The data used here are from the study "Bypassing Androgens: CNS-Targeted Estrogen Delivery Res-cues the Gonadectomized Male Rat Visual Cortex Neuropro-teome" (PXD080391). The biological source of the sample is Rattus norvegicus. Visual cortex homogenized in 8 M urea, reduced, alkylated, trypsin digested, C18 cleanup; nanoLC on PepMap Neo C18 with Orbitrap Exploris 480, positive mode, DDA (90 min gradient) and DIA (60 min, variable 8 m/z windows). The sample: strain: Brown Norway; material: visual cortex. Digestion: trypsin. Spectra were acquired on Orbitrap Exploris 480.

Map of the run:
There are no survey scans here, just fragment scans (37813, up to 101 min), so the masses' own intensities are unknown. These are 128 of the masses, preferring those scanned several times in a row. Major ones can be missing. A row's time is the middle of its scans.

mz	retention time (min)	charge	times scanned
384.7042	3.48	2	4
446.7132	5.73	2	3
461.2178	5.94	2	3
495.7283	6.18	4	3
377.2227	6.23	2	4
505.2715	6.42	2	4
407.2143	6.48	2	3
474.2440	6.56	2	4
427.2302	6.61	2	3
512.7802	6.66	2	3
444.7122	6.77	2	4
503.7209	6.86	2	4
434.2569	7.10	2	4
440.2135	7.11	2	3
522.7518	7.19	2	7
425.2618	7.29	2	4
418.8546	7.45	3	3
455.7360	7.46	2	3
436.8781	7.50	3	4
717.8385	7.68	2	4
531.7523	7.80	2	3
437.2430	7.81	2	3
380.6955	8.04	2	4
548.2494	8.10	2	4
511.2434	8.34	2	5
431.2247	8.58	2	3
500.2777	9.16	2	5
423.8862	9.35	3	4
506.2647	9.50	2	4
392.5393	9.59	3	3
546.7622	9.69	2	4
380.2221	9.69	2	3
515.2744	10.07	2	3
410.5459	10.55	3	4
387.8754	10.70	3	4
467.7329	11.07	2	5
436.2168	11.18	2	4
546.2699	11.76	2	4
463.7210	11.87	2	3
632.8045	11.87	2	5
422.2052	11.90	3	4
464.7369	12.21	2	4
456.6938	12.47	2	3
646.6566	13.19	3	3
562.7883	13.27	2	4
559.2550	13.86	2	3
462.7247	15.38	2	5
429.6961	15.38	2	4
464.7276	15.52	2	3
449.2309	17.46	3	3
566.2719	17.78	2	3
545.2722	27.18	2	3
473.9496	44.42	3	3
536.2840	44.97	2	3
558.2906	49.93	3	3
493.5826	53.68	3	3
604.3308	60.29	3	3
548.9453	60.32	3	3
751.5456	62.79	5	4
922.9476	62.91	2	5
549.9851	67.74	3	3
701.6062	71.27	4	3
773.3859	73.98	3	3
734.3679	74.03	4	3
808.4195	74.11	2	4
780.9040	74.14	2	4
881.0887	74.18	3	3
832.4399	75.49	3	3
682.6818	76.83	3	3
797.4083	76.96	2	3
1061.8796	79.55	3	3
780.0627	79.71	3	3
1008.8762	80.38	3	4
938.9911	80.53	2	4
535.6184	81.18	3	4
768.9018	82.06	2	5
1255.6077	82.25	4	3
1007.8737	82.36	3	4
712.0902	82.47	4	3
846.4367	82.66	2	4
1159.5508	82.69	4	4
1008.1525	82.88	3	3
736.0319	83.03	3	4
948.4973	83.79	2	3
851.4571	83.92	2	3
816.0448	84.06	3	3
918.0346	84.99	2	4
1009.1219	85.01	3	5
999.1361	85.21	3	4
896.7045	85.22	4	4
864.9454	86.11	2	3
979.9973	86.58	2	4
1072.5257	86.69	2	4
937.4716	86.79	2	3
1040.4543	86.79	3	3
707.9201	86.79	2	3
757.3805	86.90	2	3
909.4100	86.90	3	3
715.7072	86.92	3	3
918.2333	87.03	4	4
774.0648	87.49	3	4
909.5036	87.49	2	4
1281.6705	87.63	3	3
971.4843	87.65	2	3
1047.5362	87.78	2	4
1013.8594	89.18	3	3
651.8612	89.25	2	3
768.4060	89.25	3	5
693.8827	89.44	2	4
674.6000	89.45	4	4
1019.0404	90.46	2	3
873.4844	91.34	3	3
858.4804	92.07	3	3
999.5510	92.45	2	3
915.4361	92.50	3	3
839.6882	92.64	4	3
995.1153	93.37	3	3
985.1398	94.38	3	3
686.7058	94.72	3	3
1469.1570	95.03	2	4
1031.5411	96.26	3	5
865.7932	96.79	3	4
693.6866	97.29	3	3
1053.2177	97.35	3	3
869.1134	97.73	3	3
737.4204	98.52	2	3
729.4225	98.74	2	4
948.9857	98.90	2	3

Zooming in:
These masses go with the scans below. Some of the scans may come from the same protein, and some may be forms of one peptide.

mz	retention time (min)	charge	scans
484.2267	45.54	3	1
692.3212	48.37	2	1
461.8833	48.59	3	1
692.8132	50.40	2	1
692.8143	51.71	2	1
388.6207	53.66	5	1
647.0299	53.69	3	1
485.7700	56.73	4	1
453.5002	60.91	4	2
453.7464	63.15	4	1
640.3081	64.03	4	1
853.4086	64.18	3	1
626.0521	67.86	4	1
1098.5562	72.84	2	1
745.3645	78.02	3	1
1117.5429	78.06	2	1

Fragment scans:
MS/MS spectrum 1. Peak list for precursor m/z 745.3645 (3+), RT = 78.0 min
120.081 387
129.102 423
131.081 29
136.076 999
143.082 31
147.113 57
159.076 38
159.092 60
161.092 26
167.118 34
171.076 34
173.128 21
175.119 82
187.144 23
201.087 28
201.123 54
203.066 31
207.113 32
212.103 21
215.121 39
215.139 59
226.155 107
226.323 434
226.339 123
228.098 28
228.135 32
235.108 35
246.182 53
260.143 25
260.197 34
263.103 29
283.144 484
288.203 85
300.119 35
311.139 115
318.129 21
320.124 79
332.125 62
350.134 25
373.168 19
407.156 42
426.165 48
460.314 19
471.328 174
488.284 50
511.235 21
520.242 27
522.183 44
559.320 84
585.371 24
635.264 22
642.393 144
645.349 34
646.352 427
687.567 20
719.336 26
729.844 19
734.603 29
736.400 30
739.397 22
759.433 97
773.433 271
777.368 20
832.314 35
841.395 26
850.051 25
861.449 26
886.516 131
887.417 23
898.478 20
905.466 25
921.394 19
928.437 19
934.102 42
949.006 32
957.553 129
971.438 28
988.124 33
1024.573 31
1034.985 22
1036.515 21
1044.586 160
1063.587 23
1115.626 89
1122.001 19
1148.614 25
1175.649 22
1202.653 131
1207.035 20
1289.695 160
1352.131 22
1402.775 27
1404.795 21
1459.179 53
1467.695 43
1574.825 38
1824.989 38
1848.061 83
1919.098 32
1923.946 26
What each peak is:
147.11,y1+
246.18,y2+
471.33,y4+
585.37,y5+
642.39,y6+
773.43,y7+
886.52,y8+
957.55,y9+
1044.59,y10+
1115.63,y11+
1202.65,y12+
1289.70,y13+
645.35,y13++
1402.78,y14+
1574.83,y16+
861.45,y17++
1923.95,y19+
311.14,b2+
426.17,b3+
832.31,b7+
129.10,y1-H2O+
283.14,a2+
131.08,int(SA-CO)
159.08,int(SA)
173.13,int(LS-CO)
201.12,int(LS)
203.07,int(DS)
207.11,int(SF-CO)
212.10,int(NP)
226.16,int(PK)
235.11,int(SF)
263.10,int(FD)
320.12,int(FGD)
332.13,int(FDS-H2O)
350.13,int(FDS)
407.16,int(DSFG)
120.08,immonium F
136.08,immonium Y
ID: YFDSFGDLSSASAIMGNPKVK
ID confidence: 99%
Looks chimeric with: STEAPLIIRPDSGNPLDTVLK [z=3] - y2+ 260.20, b3+ 318.13, y4+ 460.31, y17+ 1848.06, y18+ 1919.10

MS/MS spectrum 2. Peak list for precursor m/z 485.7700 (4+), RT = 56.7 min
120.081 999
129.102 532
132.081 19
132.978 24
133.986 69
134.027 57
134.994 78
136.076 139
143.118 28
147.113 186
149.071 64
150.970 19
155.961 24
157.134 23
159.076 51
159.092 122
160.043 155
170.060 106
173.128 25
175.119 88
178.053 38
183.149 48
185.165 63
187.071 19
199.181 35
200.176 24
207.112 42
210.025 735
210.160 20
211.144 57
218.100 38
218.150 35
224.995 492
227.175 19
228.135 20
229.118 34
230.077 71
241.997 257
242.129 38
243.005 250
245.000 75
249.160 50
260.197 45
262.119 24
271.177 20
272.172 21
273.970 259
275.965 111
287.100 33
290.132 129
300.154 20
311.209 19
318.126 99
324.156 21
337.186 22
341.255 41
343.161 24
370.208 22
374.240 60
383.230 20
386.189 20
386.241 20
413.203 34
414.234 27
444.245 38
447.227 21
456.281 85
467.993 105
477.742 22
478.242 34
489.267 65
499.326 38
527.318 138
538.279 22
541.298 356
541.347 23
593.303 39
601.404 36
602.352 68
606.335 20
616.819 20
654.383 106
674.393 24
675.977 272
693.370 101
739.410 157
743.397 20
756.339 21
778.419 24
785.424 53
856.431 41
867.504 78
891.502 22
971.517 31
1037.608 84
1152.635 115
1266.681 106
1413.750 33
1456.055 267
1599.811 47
What each peak is:
147.11,y1+
260.20,y2+
374.24,y3+
489.27,y4+
602.35,y5+
739.41,y6+
370.21,y6++
867.50,y7+
1037.61,y9+
1152.64,y10+
1599.81,y14+
341.26,b3+
129.10,y1-H2O+
210.16,b2-H2O+
211.14,b2-NH3+
200.18,a2+
343.16,int(LDN)
414.23,int(DGLK)
120.08,immonium F
ID: KVINAFDDGLKHLDNLK
ID confidence: 99%
Looks chimeric with: WMIPPEAK [z=2] - y2+ 218.15, b2+ 318.13, y4+ 444.25, y5+ 541.30, y6+ 654.38, y7+ 785.42

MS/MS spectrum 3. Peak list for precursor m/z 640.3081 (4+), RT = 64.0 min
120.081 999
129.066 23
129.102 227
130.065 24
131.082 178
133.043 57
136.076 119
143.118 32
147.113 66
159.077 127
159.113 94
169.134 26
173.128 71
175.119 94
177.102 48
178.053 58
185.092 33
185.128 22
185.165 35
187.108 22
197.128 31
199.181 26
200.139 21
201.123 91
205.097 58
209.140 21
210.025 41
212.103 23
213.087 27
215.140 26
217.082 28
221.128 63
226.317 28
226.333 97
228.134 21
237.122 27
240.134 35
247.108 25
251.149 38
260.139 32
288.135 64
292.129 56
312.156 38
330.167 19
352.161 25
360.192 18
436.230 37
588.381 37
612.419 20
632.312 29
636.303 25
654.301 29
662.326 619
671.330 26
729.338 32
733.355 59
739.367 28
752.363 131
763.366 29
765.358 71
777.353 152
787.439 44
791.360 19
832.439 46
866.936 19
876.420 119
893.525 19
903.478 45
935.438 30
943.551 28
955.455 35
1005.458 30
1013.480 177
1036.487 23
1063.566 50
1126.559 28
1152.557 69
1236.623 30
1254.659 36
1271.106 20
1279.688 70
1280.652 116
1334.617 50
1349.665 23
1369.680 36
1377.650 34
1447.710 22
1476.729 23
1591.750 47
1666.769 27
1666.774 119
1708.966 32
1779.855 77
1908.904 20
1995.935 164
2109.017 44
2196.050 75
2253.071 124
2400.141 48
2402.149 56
What each peak is:
175.12,y1+
436.23,y3+
662.33,y5+
777.35,y6+
876.42,y7+
1013.48,y8+
1126.56,y9+
1254.66,y10+
1369.68,y11+
765.36,y12++
1666.77,y13+
1779.86,y14+
1908.90,y15+
1995.94,y16+
2109.02,y17+
2196.05,y18+
2253.07,y19+
2400.14,y20+
159.08,b2+
288.14,b3-H2O+
131.08,a2+
173.13,int(SL-CO)
177.10,int(FG-CO)
185.09,int(DP-CO)
201.12,int(SL)
205.10,int(FG)
213.09,int(DP)
217.08,int(SE)
251.15,int(LH)
292.13,int(FGS)
312.16,int(VDP)
330.17,int(LSE)
352.16,int(HVD)
120.08,immonium F
133.04,immonium C(cam)
ID: GTFGSLSELHC(cam)DKLHVDPENFR
ID confidence: 99%

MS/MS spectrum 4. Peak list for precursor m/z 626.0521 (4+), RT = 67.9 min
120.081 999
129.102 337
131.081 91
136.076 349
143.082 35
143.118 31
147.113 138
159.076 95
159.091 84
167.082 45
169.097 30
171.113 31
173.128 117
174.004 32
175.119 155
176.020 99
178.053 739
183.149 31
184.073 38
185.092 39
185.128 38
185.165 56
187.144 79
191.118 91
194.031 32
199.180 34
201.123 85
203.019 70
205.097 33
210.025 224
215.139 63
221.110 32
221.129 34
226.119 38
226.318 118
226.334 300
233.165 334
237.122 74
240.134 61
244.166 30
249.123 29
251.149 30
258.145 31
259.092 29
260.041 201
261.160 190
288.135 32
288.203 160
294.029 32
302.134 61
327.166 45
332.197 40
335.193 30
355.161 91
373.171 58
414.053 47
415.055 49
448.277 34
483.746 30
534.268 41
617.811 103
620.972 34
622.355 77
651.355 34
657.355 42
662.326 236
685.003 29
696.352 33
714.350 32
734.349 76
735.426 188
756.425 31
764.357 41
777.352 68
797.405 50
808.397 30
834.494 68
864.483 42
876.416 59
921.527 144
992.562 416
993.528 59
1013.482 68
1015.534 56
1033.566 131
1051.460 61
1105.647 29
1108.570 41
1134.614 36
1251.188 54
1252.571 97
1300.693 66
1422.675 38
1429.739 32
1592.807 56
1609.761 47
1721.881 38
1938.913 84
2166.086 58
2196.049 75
Relative to scan 3, the neutral mass is about 57.02 Da lighter. Recurring here: scan 3's b2+, y1+, y5+, y6+, y7+ and y8+. Moved by the same mass: that scan's y13+ to 1609.76, y16+ to 1938.91, y19+ to 2196.05.
What each peak is:
175.12,y1+
662.33,y5+
777.35,y6+
876.42,y7+
1013.48,y8+
1609.76,y13+
1938.91,y16+
2196.05,y19+
159.08,b2+
288.14,b3-H2O+
131.08,a2+
240.13,int(GSL-H2O)
258.15,int(GSL)
120.08,immonium F
ID: GTFGSLSELHCDKLHVDPENFR
ID confidence: 90%

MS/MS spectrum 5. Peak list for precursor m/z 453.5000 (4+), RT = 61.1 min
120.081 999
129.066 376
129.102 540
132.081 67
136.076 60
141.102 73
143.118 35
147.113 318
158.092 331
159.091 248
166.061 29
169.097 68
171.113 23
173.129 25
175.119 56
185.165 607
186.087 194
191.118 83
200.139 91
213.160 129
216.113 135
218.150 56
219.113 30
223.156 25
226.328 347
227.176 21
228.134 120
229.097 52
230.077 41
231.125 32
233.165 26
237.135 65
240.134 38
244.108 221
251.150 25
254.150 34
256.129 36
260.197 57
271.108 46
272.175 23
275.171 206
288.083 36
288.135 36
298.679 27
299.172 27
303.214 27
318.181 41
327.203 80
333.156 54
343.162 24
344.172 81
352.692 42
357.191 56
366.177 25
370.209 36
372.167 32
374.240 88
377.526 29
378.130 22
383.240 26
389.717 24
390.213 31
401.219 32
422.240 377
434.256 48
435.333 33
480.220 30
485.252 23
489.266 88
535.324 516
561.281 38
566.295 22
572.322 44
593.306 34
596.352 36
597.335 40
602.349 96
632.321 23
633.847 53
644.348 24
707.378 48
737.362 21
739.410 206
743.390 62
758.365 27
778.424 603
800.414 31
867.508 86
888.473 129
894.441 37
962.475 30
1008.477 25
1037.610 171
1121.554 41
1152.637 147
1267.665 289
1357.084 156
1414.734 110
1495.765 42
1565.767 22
What each peak is:
147.11,y1+
260.20,y2+
374.24,y3+
489.27,y4+
602.35,y5+
739.41,y6+
370.21,y6++
867.51,y7+
434.26,y7++
1037.61,y9+
1152.64,y10+
633.85,y11++
707.38,y12++
213.16,b2+
327.20,b3+
129.10,y1-H2O+
185.17,a2+
299.17,int(INA)
333.16,int(NAF)
343.16,int(LDN)
366.18,int(HLD)
480.22,int(HLDN)
120.08,immonium F
ID: VINAFNDGLKHLDNLK
ID confidence: 99%

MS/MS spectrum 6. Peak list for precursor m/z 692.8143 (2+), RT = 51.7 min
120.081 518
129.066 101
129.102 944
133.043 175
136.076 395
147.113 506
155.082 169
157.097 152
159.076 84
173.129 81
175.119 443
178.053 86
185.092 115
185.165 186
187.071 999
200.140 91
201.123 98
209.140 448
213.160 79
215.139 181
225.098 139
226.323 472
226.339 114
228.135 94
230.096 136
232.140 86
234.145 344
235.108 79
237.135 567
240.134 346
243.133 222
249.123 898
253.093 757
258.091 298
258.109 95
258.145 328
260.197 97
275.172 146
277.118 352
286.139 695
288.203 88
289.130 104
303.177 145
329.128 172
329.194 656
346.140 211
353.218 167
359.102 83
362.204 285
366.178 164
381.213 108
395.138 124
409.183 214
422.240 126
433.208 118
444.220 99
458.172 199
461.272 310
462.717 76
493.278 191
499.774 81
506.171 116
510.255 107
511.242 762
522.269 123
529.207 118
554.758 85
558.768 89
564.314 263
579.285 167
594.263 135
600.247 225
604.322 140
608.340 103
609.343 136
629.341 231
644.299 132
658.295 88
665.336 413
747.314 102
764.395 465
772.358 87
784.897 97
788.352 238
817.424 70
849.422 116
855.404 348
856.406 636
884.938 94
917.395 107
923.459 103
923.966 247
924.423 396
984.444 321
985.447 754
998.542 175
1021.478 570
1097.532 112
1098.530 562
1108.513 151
What each peak is:
147.11,y1+
275.17,y2+
422.24,y3+
493.28,y4+
564.31,y5+
764.40,y7+
924.42,y8+
462.72,y8++
1021.48,y9+
511.24,y9++
1108.51,y10+
554.76,y10++
277.12,b2+
129.10,y1-H2O+
258.15,y2-NH3+
346.14,b3-H2O+
249.12,a2+
329.13,int(PC(cam)A)
458.17,int(PC(cam)AQ(deam))
529.21,int(PC(cam)AQ(deam)A)
600.25,int(PC(cam)AQ(deam)AA)
120.08,immonium F
133.04,immonium C(cam)
ID: EFSPC(cam)AQ(deam)AAFQK
ID confidence: 98%

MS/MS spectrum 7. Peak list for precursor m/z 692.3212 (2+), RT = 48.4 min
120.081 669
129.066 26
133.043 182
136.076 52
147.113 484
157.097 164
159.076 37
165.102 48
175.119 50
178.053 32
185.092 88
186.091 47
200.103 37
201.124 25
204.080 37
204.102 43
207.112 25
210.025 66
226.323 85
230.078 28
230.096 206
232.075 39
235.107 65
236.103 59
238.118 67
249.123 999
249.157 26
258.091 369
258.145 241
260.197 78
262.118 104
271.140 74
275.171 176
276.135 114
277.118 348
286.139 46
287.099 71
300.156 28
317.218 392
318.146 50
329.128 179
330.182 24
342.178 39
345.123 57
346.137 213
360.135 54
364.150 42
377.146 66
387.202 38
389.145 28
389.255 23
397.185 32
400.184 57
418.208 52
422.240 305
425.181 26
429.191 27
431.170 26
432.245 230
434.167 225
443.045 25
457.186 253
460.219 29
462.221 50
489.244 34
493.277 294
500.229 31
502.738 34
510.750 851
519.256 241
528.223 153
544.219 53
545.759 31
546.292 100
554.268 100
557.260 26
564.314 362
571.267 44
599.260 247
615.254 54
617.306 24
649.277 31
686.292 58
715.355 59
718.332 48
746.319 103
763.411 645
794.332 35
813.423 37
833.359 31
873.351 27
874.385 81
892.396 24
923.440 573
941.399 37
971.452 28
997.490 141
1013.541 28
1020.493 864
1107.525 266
Against scan 6, the neutral mass is about 0.99 Da lighter. The peaks in common include that scan's b2+, y1+, y2+, y3+, y4+ and y5+. Moved by the same mass, divided by the ion's charge: that scan's y7+ to 763.41, y8+ to 923.44, y8++ to 462.22, y9+ to 1020.49, y9++ to 510.75.
What each peak is:
147.11,y1+
275.17,y2+
422.24,y3+
493.28,y4+
564.31,y5+
763.41,y7+
923.44,y8+
462.22,y8++
1020.49,y9+
510.75,y9++
1107.53,y10+
554.27,y10++
277.12,b2+
364.15,b3+
258.15,y2-NH3+
545.76,y10-NH3++
346.14,b3-H2O+
873.35,b8-H2O+
249.12,a2+
157.10,int(SP-CO)
185.09,int(SP)
200.10,int(AQ)
204.08,int(C(cam)A-CO)
207.11,int(FS-CO)
230.10,int(PC(cam)-CO)
232.08,int(C(cam)A)
235.11,int(FS)
258.09,int(PC(cam))
271.14,int(AQA)
276.14,int(FQ)
329.13,int(PC(cam)A)
342.18,int(AQAA)
345.12,int(SPC(cam))
360.14,int(C(cam)AQ)
418.21,int(QAAF)
431.17,int(C(cam)AQA)
457.19,int(PC(cam)AQ)
528.22,int(PC(cam)AQA)
599.26,int(PC(cam)AQAA)
120.08,immonium F
133.04,immonium C(cam)
ID: EFSPC(cam)AQAAFQK
ID confidence: 99%

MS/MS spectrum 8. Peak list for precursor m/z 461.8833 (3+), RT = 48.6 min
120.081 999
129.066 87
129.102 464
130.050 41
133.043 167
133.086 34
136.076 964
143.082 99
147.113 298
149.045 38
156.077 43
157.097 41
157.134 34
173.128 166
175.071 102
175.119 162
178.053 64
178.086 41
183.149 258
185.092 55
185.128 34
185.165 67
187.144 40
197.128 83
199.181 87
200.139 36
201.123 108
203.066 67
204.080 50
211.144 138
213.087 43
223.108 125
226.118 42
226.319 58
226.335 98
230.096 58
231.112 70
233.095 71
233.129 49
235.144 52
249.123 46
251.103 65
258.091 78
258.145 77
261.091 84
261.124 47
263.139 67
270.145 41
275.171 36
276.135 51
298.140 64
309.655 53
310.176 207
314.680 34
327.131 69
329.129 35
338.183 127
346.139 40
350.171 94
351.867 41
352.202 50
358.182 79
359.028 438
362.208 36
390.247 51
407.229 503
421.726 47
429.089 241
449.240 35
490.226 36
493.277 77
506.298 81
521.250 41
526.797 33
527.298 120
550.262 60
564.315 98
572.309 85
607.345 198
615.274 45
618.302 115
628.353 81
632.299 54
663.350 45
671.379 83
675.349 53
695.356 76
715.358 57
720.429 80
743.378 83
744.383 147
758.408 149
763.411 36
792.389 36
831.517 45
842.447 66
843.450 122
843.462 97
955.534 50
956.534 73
Same neutral mass as scan 7, in a different charge state and at about the same time. Recurring here: scan 7's y1+, y2+, y4+, y5+ and y7+.
What each peak is:
147.11,y1+
275.17,y2+
493.28,y4+
564.32,y5+
763.41,y7+
129.10,y1-H2O+
258.15,y2-NH3+
675.35,y6-NH3+
346.14,b3-H2O+
249.12,a2+
120.08,immonium F
133.04,immonium C(cam)
ID: EFSPC(cam)AQAAFQK
ID confidence: 90%
Looks chimeric with: ETNLESLPLVDTHSKR [z=4] - y1+ 175.12, y3+ 390.25, y5+ 628.35, y6+ 743.38, y7+ 842.45, y8+ 955.53

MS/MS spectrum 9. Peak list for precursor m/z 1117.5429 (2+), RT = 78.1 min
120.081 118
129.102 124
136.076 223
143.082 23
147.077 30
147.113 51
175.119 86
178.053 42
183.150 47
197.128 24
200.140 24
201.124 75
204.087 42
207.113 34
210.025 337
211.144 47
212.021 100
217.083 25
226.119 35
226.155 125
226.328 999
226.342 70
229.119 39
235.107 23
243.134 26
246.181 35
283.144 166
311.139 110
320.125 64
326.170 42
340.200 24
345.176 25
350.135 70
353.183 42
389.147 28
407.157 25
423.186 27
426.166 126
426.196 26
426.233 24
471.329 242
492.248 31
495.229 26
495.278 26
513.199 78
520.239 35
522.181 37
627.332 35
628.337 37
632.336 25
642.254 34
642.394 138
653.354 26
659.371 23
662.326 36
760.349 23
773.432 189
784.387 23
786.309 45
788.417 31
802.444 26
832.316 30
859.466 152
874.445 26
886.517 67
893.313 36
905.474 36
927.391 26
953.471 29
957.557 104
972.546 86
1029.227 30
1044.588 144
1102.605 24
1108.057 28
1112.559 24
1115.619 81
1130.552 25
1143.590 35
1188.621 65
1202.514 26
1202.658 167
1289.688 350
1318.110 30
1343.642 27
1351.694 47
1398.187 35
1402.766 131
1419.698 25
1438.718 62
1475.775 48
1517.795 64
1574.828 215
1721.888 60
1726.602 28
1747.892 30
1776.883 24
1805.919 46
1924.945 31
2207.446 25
The same neutral mass as scan 1, at another charge and at about the same time. The peaks in common include that scan's y8+, y9+, y10+, y11+, y12+, y13+, y14+ and y16+.
What each peak is:
147.11,y1+
246.18,y2+
471.33,y4+
642.39,y6+
773.43,y7+
886.52,y8+
957.56,y9+
1044.59,y10+
1115.62,y11+
1202.66,y12+
1289.69,y13+
1402.77,y14+
1517.80,y15+
1574.83,y16+
1721.89,y17+
311.14,b2+
426.17,b3+
513.20,b4+
832.32,b7+
129.10,y1-H2O+
953.47,y19-H2O++
642.25,b5-H2O+
927.39,b8-H2O+
283.14,a2+
201.12,int(LS)
207.11,int(SF-CO)
226.16,int(PK)
229.12,int(DL)
235.11,int(SF)
320.13,int(FGD)
340.20,int(NPK)
350.14,int(FDS)
407.16,int(DSFG)
120.08,immonium F
136.08,immonium Y
ID: YFDSFGDLSSASAIMGNPKVK
ID confidence: 99%

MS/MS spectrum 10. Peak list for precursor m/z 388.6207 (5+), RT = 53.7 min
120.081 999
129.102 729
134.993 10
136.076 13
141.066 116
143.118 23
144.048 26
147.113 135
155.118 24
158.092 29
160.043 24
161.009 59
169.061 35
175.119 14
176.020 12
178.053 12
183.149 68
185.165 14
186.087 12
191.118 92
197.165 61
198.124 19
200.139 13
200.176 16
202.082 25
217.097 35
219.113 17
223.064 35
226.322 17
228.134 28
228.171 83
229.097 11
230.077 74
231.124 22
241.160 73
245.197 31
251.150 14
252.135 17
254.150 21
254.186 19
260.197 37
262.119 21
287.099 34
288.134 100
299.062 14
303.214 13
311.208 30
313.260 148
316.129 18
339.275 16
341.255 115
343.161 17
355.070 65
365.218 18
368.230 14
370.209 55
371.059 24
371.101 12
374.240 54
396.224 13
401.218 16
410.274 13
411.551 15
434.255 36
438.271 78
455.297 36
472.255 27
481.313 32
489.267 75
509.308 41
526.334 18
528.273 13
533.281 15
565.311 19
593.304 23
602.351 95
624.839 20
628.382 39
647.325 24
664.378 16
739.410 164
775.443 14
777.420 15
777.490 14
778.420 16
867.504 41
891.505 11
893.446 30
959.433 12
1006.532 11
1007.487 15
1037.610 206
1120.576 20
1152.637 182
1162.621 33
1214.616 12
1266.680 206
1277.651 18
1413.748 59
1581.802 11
Compared with scan 5, this peptide measures about 128.10 Da heavier. The peaks in common include scan 5's y4+, y5+, y6+, y6++, y7+, y7++, y9+ and y10+. Shifted by that mass: that scan's b2+ to 341.26 (b3+ here), b3+ to 455.30 (b4+ here).
What each peak is:
147.11,y1+
260.20,y2+
374.24,y3+
489.27,y4+
602.35,y5+
739.41,y6+
370.21,y6++
867.50,y7+
434.26,y7++
1037.61,y9+
1152.64,y10+
1266.68,y11+
1413.75,y12+
228.17,b2+
341.26,b3+
455.30,b4+
526.33,b5+
129.10,y1-H2O+
624.84,y11-H2O++
1581.80,y14-NH3+
438.27,b4-NH3+
509.31,b5-NH3+
200.18,a2+
313.26,a3+
158.09,int(NA-CO)
186.09,int(NA)
191.12,int(AF-CO)
200.14,int(IN-CO)
202.08,int(ND-CO)
219.11,int(AF)
228.13,int(IN)
230.08,int(ND)
251.15,int(HL)
262.12,int(FN)
287.10,int(NDG)
343.16,int(LDN)
120.08,immonium F
ID: KVINAFNDGLKHLDNLK
ID confidence: 99%

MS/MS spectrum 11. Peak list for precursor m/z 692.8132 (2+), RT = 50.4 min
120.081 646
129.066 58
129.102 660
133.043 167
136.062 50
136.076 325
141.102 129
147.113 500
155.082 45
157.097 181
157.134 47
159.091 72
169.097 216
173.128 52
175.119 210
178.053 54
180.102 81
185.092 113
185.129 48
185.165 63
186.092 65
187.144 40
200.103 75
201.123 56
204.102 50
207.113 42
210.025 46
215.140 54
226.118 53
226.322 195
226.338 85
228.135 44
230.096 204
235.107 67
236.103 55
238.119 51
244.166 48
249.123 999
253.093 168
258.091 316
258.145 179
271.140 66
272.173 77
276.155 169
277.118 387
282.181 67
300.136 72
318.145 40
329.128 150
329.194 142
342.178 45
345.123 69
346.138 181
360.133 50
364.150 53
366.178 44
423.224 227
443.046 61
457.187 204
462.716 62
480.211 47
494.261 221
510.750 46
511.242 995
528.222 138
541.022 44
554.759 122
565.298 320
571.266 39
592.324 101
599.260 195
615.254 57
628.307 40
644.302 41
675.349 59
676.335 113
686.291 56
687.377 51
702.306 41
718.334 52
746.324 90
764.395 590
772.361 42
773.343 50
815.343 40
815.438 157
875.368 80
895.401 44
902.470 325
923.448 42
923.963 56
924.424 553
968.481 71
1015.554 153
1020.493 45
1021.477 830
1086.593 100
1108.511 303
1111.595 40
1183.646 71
Same precursor as scan 6. A modification may sit on another residue here, which would move the fragments between the two sites. Shared peaks include that scan's y1+, y7+, y8+, y8++, y9+, y9++, y10+ and y10++.
What each peak is:
147.11,y1+
276.16,y2+
423.22,y3+
494.26,y4+
565.30,y5+
764.40,y7+
924.42,y8+
462.72,y8++
1021.48,y9+
511.24,y9++
1108.51,y10+
554.76,y10++
277.12,b2+
364.15,b3+
129.10,y1-H2O+
258.15,y2-H2O+
676.34,y6-NH3+
346.14,b3-H2O+
249.12,a2+
157.10,int(SP-CO)
185.09,int(SP)
200.10,int(AQ)
207.11,int(FS-CO)
230.10,int(PC(cam)-CO)
235.11,int(FS)
258.09,int(PC(cam))
271.14,int(AQA)
329.13,int(PC(cam)A)
342.18,int(AQAA)
345.12,int(SPC(cam))
360.13,int(C(cam)AQ)
457.19,int(PC(cam)AQ)
528.22,int(PC(cam)AQA)
599.26,int(PC(cam)AQAA)
120.08,immonium F
133.04,immonium C(cam)
ID: EFSPC(cam)AQAAFQ(deam)K
ID confidence: 99%

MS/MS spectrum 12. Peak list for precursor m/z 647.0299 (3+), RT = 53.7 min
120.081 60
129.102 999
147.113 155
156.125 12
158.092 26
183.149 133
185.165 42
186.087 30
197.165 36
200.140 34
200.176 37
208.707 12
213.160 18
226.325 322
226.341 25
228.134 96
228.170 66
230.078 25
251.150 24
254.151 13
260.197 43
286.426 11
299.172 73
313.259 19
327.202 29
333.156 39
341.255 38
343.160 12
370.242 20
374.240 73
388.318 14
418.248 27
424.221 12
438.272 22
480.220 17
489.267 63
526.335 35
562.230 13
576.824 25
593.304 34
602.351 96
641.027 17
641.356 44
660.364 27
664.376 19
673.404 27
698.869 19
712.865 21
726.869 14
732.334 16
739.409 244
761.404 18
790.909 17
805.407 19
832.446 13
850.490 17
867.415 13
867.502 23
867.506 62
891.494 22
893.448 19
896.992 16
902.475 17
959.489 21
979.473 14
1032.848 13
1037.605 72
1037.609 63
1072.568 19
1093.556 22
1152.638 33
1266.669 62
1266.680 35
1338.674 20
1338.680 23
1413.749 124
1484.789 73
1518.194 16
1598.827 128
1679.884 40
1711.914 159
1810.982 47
The same neutral mass as scan 10, at another charge and at about the same time. Recurring here: that scan's y4+, y5+, y6+, y7+, y9+, y10+, y11+ and y12+.
What each peak is:
147.11,y1+
260.20,y2+
374.24,y3+
489.27,y4+
602.35,y5+
739.41,y6+
867.51,y7+
1037.61,y9+
1152.64,y10+
576.82,y10++
1266.68,y11+
1413.75,y12+
1484.79,y13+
1598.83,y14+
1711.91,y15+
1810.98,y16+
228.17,b2+
341.26,b3+
526.34,b5+
673.40,b6+
902.48,b8+
959.49,b9+
1679.88,b15+
896.99,b16++
129.10,y1-H2O+
698.87,y12-NH3++
790.91,y14-H2O++
438.27,b4-NH3+
660.36,b12-H2O++
200.18,a2+
313.26,a3+
641.03,prec-H2O+++
641.36,prec-NH3+++
158.09,int(NA-CO)
185.17,int(VI-CO)
186.09,int(NA)
200.14,int(IN-CO)
213.16,int(VI)
228.13,int(IN)
230.08,int(ND)
251.15,int(HL)
299.17,int(INA)
327.20,int(VIN)
333.16,int(NAF)
343.16,int(LDN)
480.22,int(HLDN)
120.08,immonium F
ID: KVINAFNDGLKHLDNLK
ID confidence: 99%

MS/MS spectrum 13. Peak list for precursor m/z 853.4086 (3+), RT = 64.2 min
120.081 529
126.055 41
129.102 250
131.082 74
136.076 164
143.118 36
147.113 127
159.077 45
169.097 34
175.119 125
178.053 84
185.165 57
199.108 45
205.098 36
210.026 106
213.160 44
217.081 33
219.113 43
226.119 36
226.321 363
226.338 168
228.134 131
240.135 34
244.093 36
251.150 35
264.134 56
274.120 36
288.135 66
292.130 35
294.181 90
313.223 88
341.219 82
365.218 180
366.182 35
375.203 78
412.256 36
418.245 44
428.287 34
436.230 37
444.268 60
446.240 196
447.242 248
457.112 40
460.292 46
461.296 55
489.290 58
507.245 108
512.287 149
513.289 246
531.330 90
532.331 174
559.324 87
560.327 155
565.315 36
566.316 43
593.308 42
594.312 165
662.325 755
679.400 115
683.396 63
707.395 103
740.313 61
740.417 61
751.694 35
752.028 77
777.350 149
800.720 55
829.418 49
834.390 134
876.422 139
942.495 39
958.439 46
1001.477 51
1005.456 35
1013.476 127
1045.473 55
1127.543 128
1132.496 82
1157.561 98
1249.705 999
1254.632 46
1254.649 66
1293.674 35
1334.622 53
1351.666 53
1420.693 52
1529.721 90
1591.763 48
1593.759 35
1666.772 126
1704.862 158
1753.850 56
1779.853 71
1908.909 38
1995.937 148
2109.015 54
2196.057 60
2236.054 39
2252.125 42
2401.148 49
The same neutral mass as scan 3, in a different charge state and at about the same time. The peaks in common include scan 3's y8+, y10+, y13+, y14+, y15+, y16+, y17+ and y18+.
What each peak is:
175.12,y1+
436.23,y3+
662.33,y5+
777.35,y6+
876.42,y7+
1013.48,y8+
507.25,y8++
1254.65,y10+
1529.72,y12+
1666.77,y13+
1779.85,y14+
1908.91,y15+
1995.94,y16+
2109.02,y17+
2196.06,y18+
751.69,y19+++
800.72,y20+++
159.08,b2+
1351.67,y11-H2O+
2236.05,y19-NH3+
288.14,b3-H2O+
131.08,a2+
274.12,int(FGS-H2O)
292.13,int(FGS)
120.08,immonium F
752.03,y19+++ M+1
ID: GTFGSLSELHC(cam)DKLHVDPENFR
ID confidence: 99%

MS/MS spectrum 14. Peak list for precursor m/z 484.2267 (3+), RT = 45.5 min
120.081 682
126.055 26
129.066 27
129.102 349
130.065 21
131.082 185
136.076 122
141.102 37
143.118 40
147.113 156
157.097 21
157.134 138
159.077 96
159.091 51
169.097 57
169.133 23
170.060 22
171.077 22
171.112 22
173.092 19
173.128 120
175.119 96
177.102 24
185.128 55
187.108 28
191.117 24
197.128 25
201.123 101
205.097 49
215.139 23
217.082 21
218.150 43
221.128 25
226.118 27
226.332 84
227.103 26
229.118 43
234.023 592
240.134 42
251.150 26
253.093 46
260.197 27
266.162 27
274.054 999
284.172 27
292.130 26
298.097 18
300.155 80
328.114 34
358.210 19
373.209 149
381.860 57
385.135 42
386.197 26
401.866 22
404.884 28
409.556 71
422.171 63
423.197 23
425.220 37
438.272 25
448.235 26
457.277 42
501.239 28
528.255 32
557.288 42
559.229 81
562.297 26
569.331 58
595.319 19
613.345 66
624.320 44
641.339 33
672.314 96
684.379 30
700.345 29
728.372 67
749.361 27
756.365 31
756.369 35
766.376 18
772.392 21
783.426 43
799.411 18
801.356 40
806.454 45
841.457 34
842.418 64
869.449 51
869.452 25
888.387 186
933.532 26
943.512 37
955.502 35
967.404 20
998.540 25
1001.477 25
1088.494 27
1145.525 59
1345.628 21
Against scan 4, the neutral mass is about 1050.52 Da lighter. Shared peaks include that scan's b2+. Shifted by that mass: scan 4's y13+ to 559.23 (y4+ here), y16+ to 888.39 (y7+ here), y19+ to 1145.53 (y10+ here).
What each peak is:
147.11,y1+
422.17,y3+
559.23,y4+
672.31,y5+
801.36,y6+
888.39,y7+
1001.48,y8+
501.24,y8++
1145.53,y10+
159.08,b2+
129.10,y1-H2O+
131.08,a2+
292.13,int(FGS)
120.08,immonium F
ID: GTFGSLSELHC(cam)DK
ID confidence: 99%

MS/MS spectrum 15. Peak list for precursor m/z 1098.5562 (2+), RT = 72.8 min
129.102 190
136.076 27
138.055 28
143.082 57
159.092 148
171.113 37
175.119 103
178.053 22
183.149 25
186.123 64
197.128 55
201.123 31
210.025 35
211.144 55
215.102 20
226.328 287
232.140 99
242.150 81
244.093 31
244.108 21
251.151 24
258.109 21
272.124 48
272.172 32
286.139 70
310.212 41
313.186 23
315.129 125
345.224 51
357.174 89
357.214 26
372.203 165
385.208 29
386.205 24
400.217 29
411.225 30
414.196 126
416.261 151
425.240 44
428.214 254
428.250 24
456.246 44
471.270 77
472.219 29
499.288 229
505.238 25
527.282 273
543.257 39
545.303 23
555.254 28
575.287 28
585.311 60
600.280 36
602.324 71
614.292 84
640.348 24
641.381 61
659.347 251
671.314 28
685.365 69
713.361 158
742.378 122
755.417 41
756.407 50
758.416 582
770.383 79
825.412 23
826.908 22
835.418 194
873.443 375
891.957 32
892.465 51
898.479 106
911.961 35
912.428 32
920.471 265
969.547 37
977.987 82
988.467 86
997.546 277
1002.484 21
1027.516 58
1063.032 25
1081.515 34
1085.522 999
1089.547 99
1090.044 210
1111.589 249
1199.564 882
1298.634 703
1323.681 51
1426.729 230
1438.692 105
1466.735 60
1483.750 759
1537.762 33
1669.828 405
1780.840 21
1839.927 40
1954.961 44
What each peak is:
175.12,y1+
232.14,y2+
345.22,y3+
416.26,y4+
545.30,y5+
602.32,y6+
659.35,y7+
758.42,y8+
873.44,y9+
988.47,y10+
1085.52,y11+
1199.56,y12+
1298.63,y13+
1426.73,y14+
1483.75,y15+
742.38,y15++
1669.83,y16+
835.42,y16++
891.96,y17++
1839.93,y18+
920.47,y18++
1954.96,y19+
977.99,y19++
1027.52,y20++
1063.03,y21++
143.08,b2+
242.15,b3+
357.17,b4+
414.20,b5+
527.28,b6+
713.36,b7+
770.38,b8+
898.48,b9+
997.55,b10+
1111.59,b11+
1438.69,b14+
1537.76,b15+
1780.84,b18+
1466.74,y15-NH3+
826.91,y16-NH3++
911.96,y18-NH3++
386.21,a5+
499.29,a6+
685.37,a7+
969.55,a10+
1089.55,prec-H2O++
1090.04,prec-NH3++
171.11,int(AV)
186.12,int(GK)
215.10,int(VN(deam))
244.09,int(GGE)
244.11,int(WG)
258.11,int(GEA)
272.12,int(VN(deam)G)
286.14,int(AVN(deam))
315.13,int(GGEA)
372.20,int(WGK)
385.21,int(VN(deam)GL)
471.27,int(WGKV)
472.22,int(N(deam)GLW)
159.09,immonium W
892.47,y17++ M+1
ID: AAVN(deam)GLWGKVNPDDVGGEALGR
ID confidence: 99%

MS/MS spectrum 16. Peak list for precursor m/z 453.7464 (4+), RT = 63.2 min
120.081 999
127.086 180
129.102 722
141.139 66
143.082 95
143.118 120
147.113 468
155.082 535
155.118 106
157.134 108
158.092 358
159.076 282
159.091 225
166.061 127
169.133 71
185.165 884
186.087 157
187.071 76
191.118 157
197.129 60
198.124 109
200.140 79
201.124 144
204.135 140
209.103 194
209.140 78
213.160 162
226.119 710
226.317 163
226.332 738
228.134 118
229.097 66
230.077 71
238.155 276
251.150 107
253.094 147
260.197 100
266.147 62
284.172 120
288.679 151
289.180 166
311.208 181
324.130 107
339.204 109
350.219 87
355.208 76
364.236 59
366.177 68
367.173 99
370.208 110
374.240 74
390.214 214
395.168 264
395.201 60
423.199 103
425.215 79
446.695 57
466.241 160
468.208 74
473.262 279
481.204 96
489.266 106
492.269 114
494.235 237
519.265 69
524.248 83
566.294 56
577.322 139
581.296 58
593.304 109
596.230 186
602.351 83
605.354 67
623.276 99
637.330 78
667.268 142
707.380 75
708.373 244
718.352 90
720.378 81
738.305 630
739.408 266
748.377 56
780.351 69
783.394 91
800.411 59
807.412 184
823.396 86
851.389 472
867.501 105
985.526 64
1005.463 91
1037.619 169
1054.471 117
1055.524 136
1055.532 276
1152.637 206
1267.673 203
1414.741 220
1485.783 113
Compared with scan 2, the neutral mass is about 128.09 Da lighter. The peaks in common include that scan's y3+, y4+, y5+, y6+, y6++, y7+, y9+ and y10+. Moved by the same mass: that scan's b3+ to 213.16 (b2+ here).
What each peak is:
147.11,y1+
260.20,y2+
374.24,y3+
489.27,y4+
602.35,y5+
739.41,y6+
370.21,y6++
867.50,y7+
1037.62,y9+
1152.64,y10+
1267.67,y11+
1414.74,y12+
1485.78,y13+
800.41,y14++
213.16,b2+
129.10,y1-H2O+
185.17,a2+
366.18,int(HLD)
120.08,immonium F
ID: VINAFDDGLKHLDNLK
ID confidence: 99%

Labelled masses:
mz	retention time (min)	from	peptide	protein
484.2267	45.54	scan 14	GTFGSLSELHC(cam)DK	a variant or close relative of Hbb
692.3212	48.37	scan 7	EFSPC(cam)AQAAFQK	a variant or close relative of Hbb
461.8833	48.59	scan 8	EFSPC(cam)AQAAFQK	a variant or close relative of Hbb
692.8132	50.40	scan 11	EFSPC(cam)AQAAFQ(deam)K	a variant or close relative of Hbb
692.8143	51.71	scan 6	EFSPC(cam)AQ(deam)AAFQK	a variant or close relative of Hbb
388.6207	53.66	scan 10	KVINAFNDGLKHLDNLK	Hbb (or a close relative)
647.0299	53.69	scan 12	KVINAFNDGLKHLDNLK	Hbb (or a close relative)
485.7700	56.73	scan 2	KVINAFDDGLKHLDNLK	Hbb (or a close relative)
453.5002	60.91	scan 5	VINAFNDGLKHLDNLK	Hbb (or a close relative)
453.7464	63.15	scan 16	VINAFDDGLKHLDNLK	Hbb (or a close relative)
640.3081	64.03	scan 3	GTFGSLSELHC(cam)DKLHVDPENFR	a variant or close relative of Hbb
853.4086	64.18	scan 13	GTFGSLSELHC(cam)DKLHVDPENFR	a variant or close relative of Hbb
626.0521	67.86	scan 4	GTFGSLSELHCDKLHVDPENFR	a variant or close relative of Hbb
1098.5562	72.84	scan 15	AAVN(deam)GLWGKVNPDDVGGEALGR	Hbb (or a close relative)
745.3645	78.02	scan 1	YFDSFGDLSSASAIMGNPKVK	Hbb (or a close relative)
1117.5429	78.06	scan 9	YFDSFGDLSSASAIMGNPKVK	Hbb (or a close relative)

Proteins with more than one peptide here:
- Scans 1, 2, 3, 4, 5, 6, 7, 8, 9, 10, 11, 12, 13, 14, 15 and 16: 9 peptides of Hemoglobin subunit beta-1 (Hbb, P02091) or of its close relatives.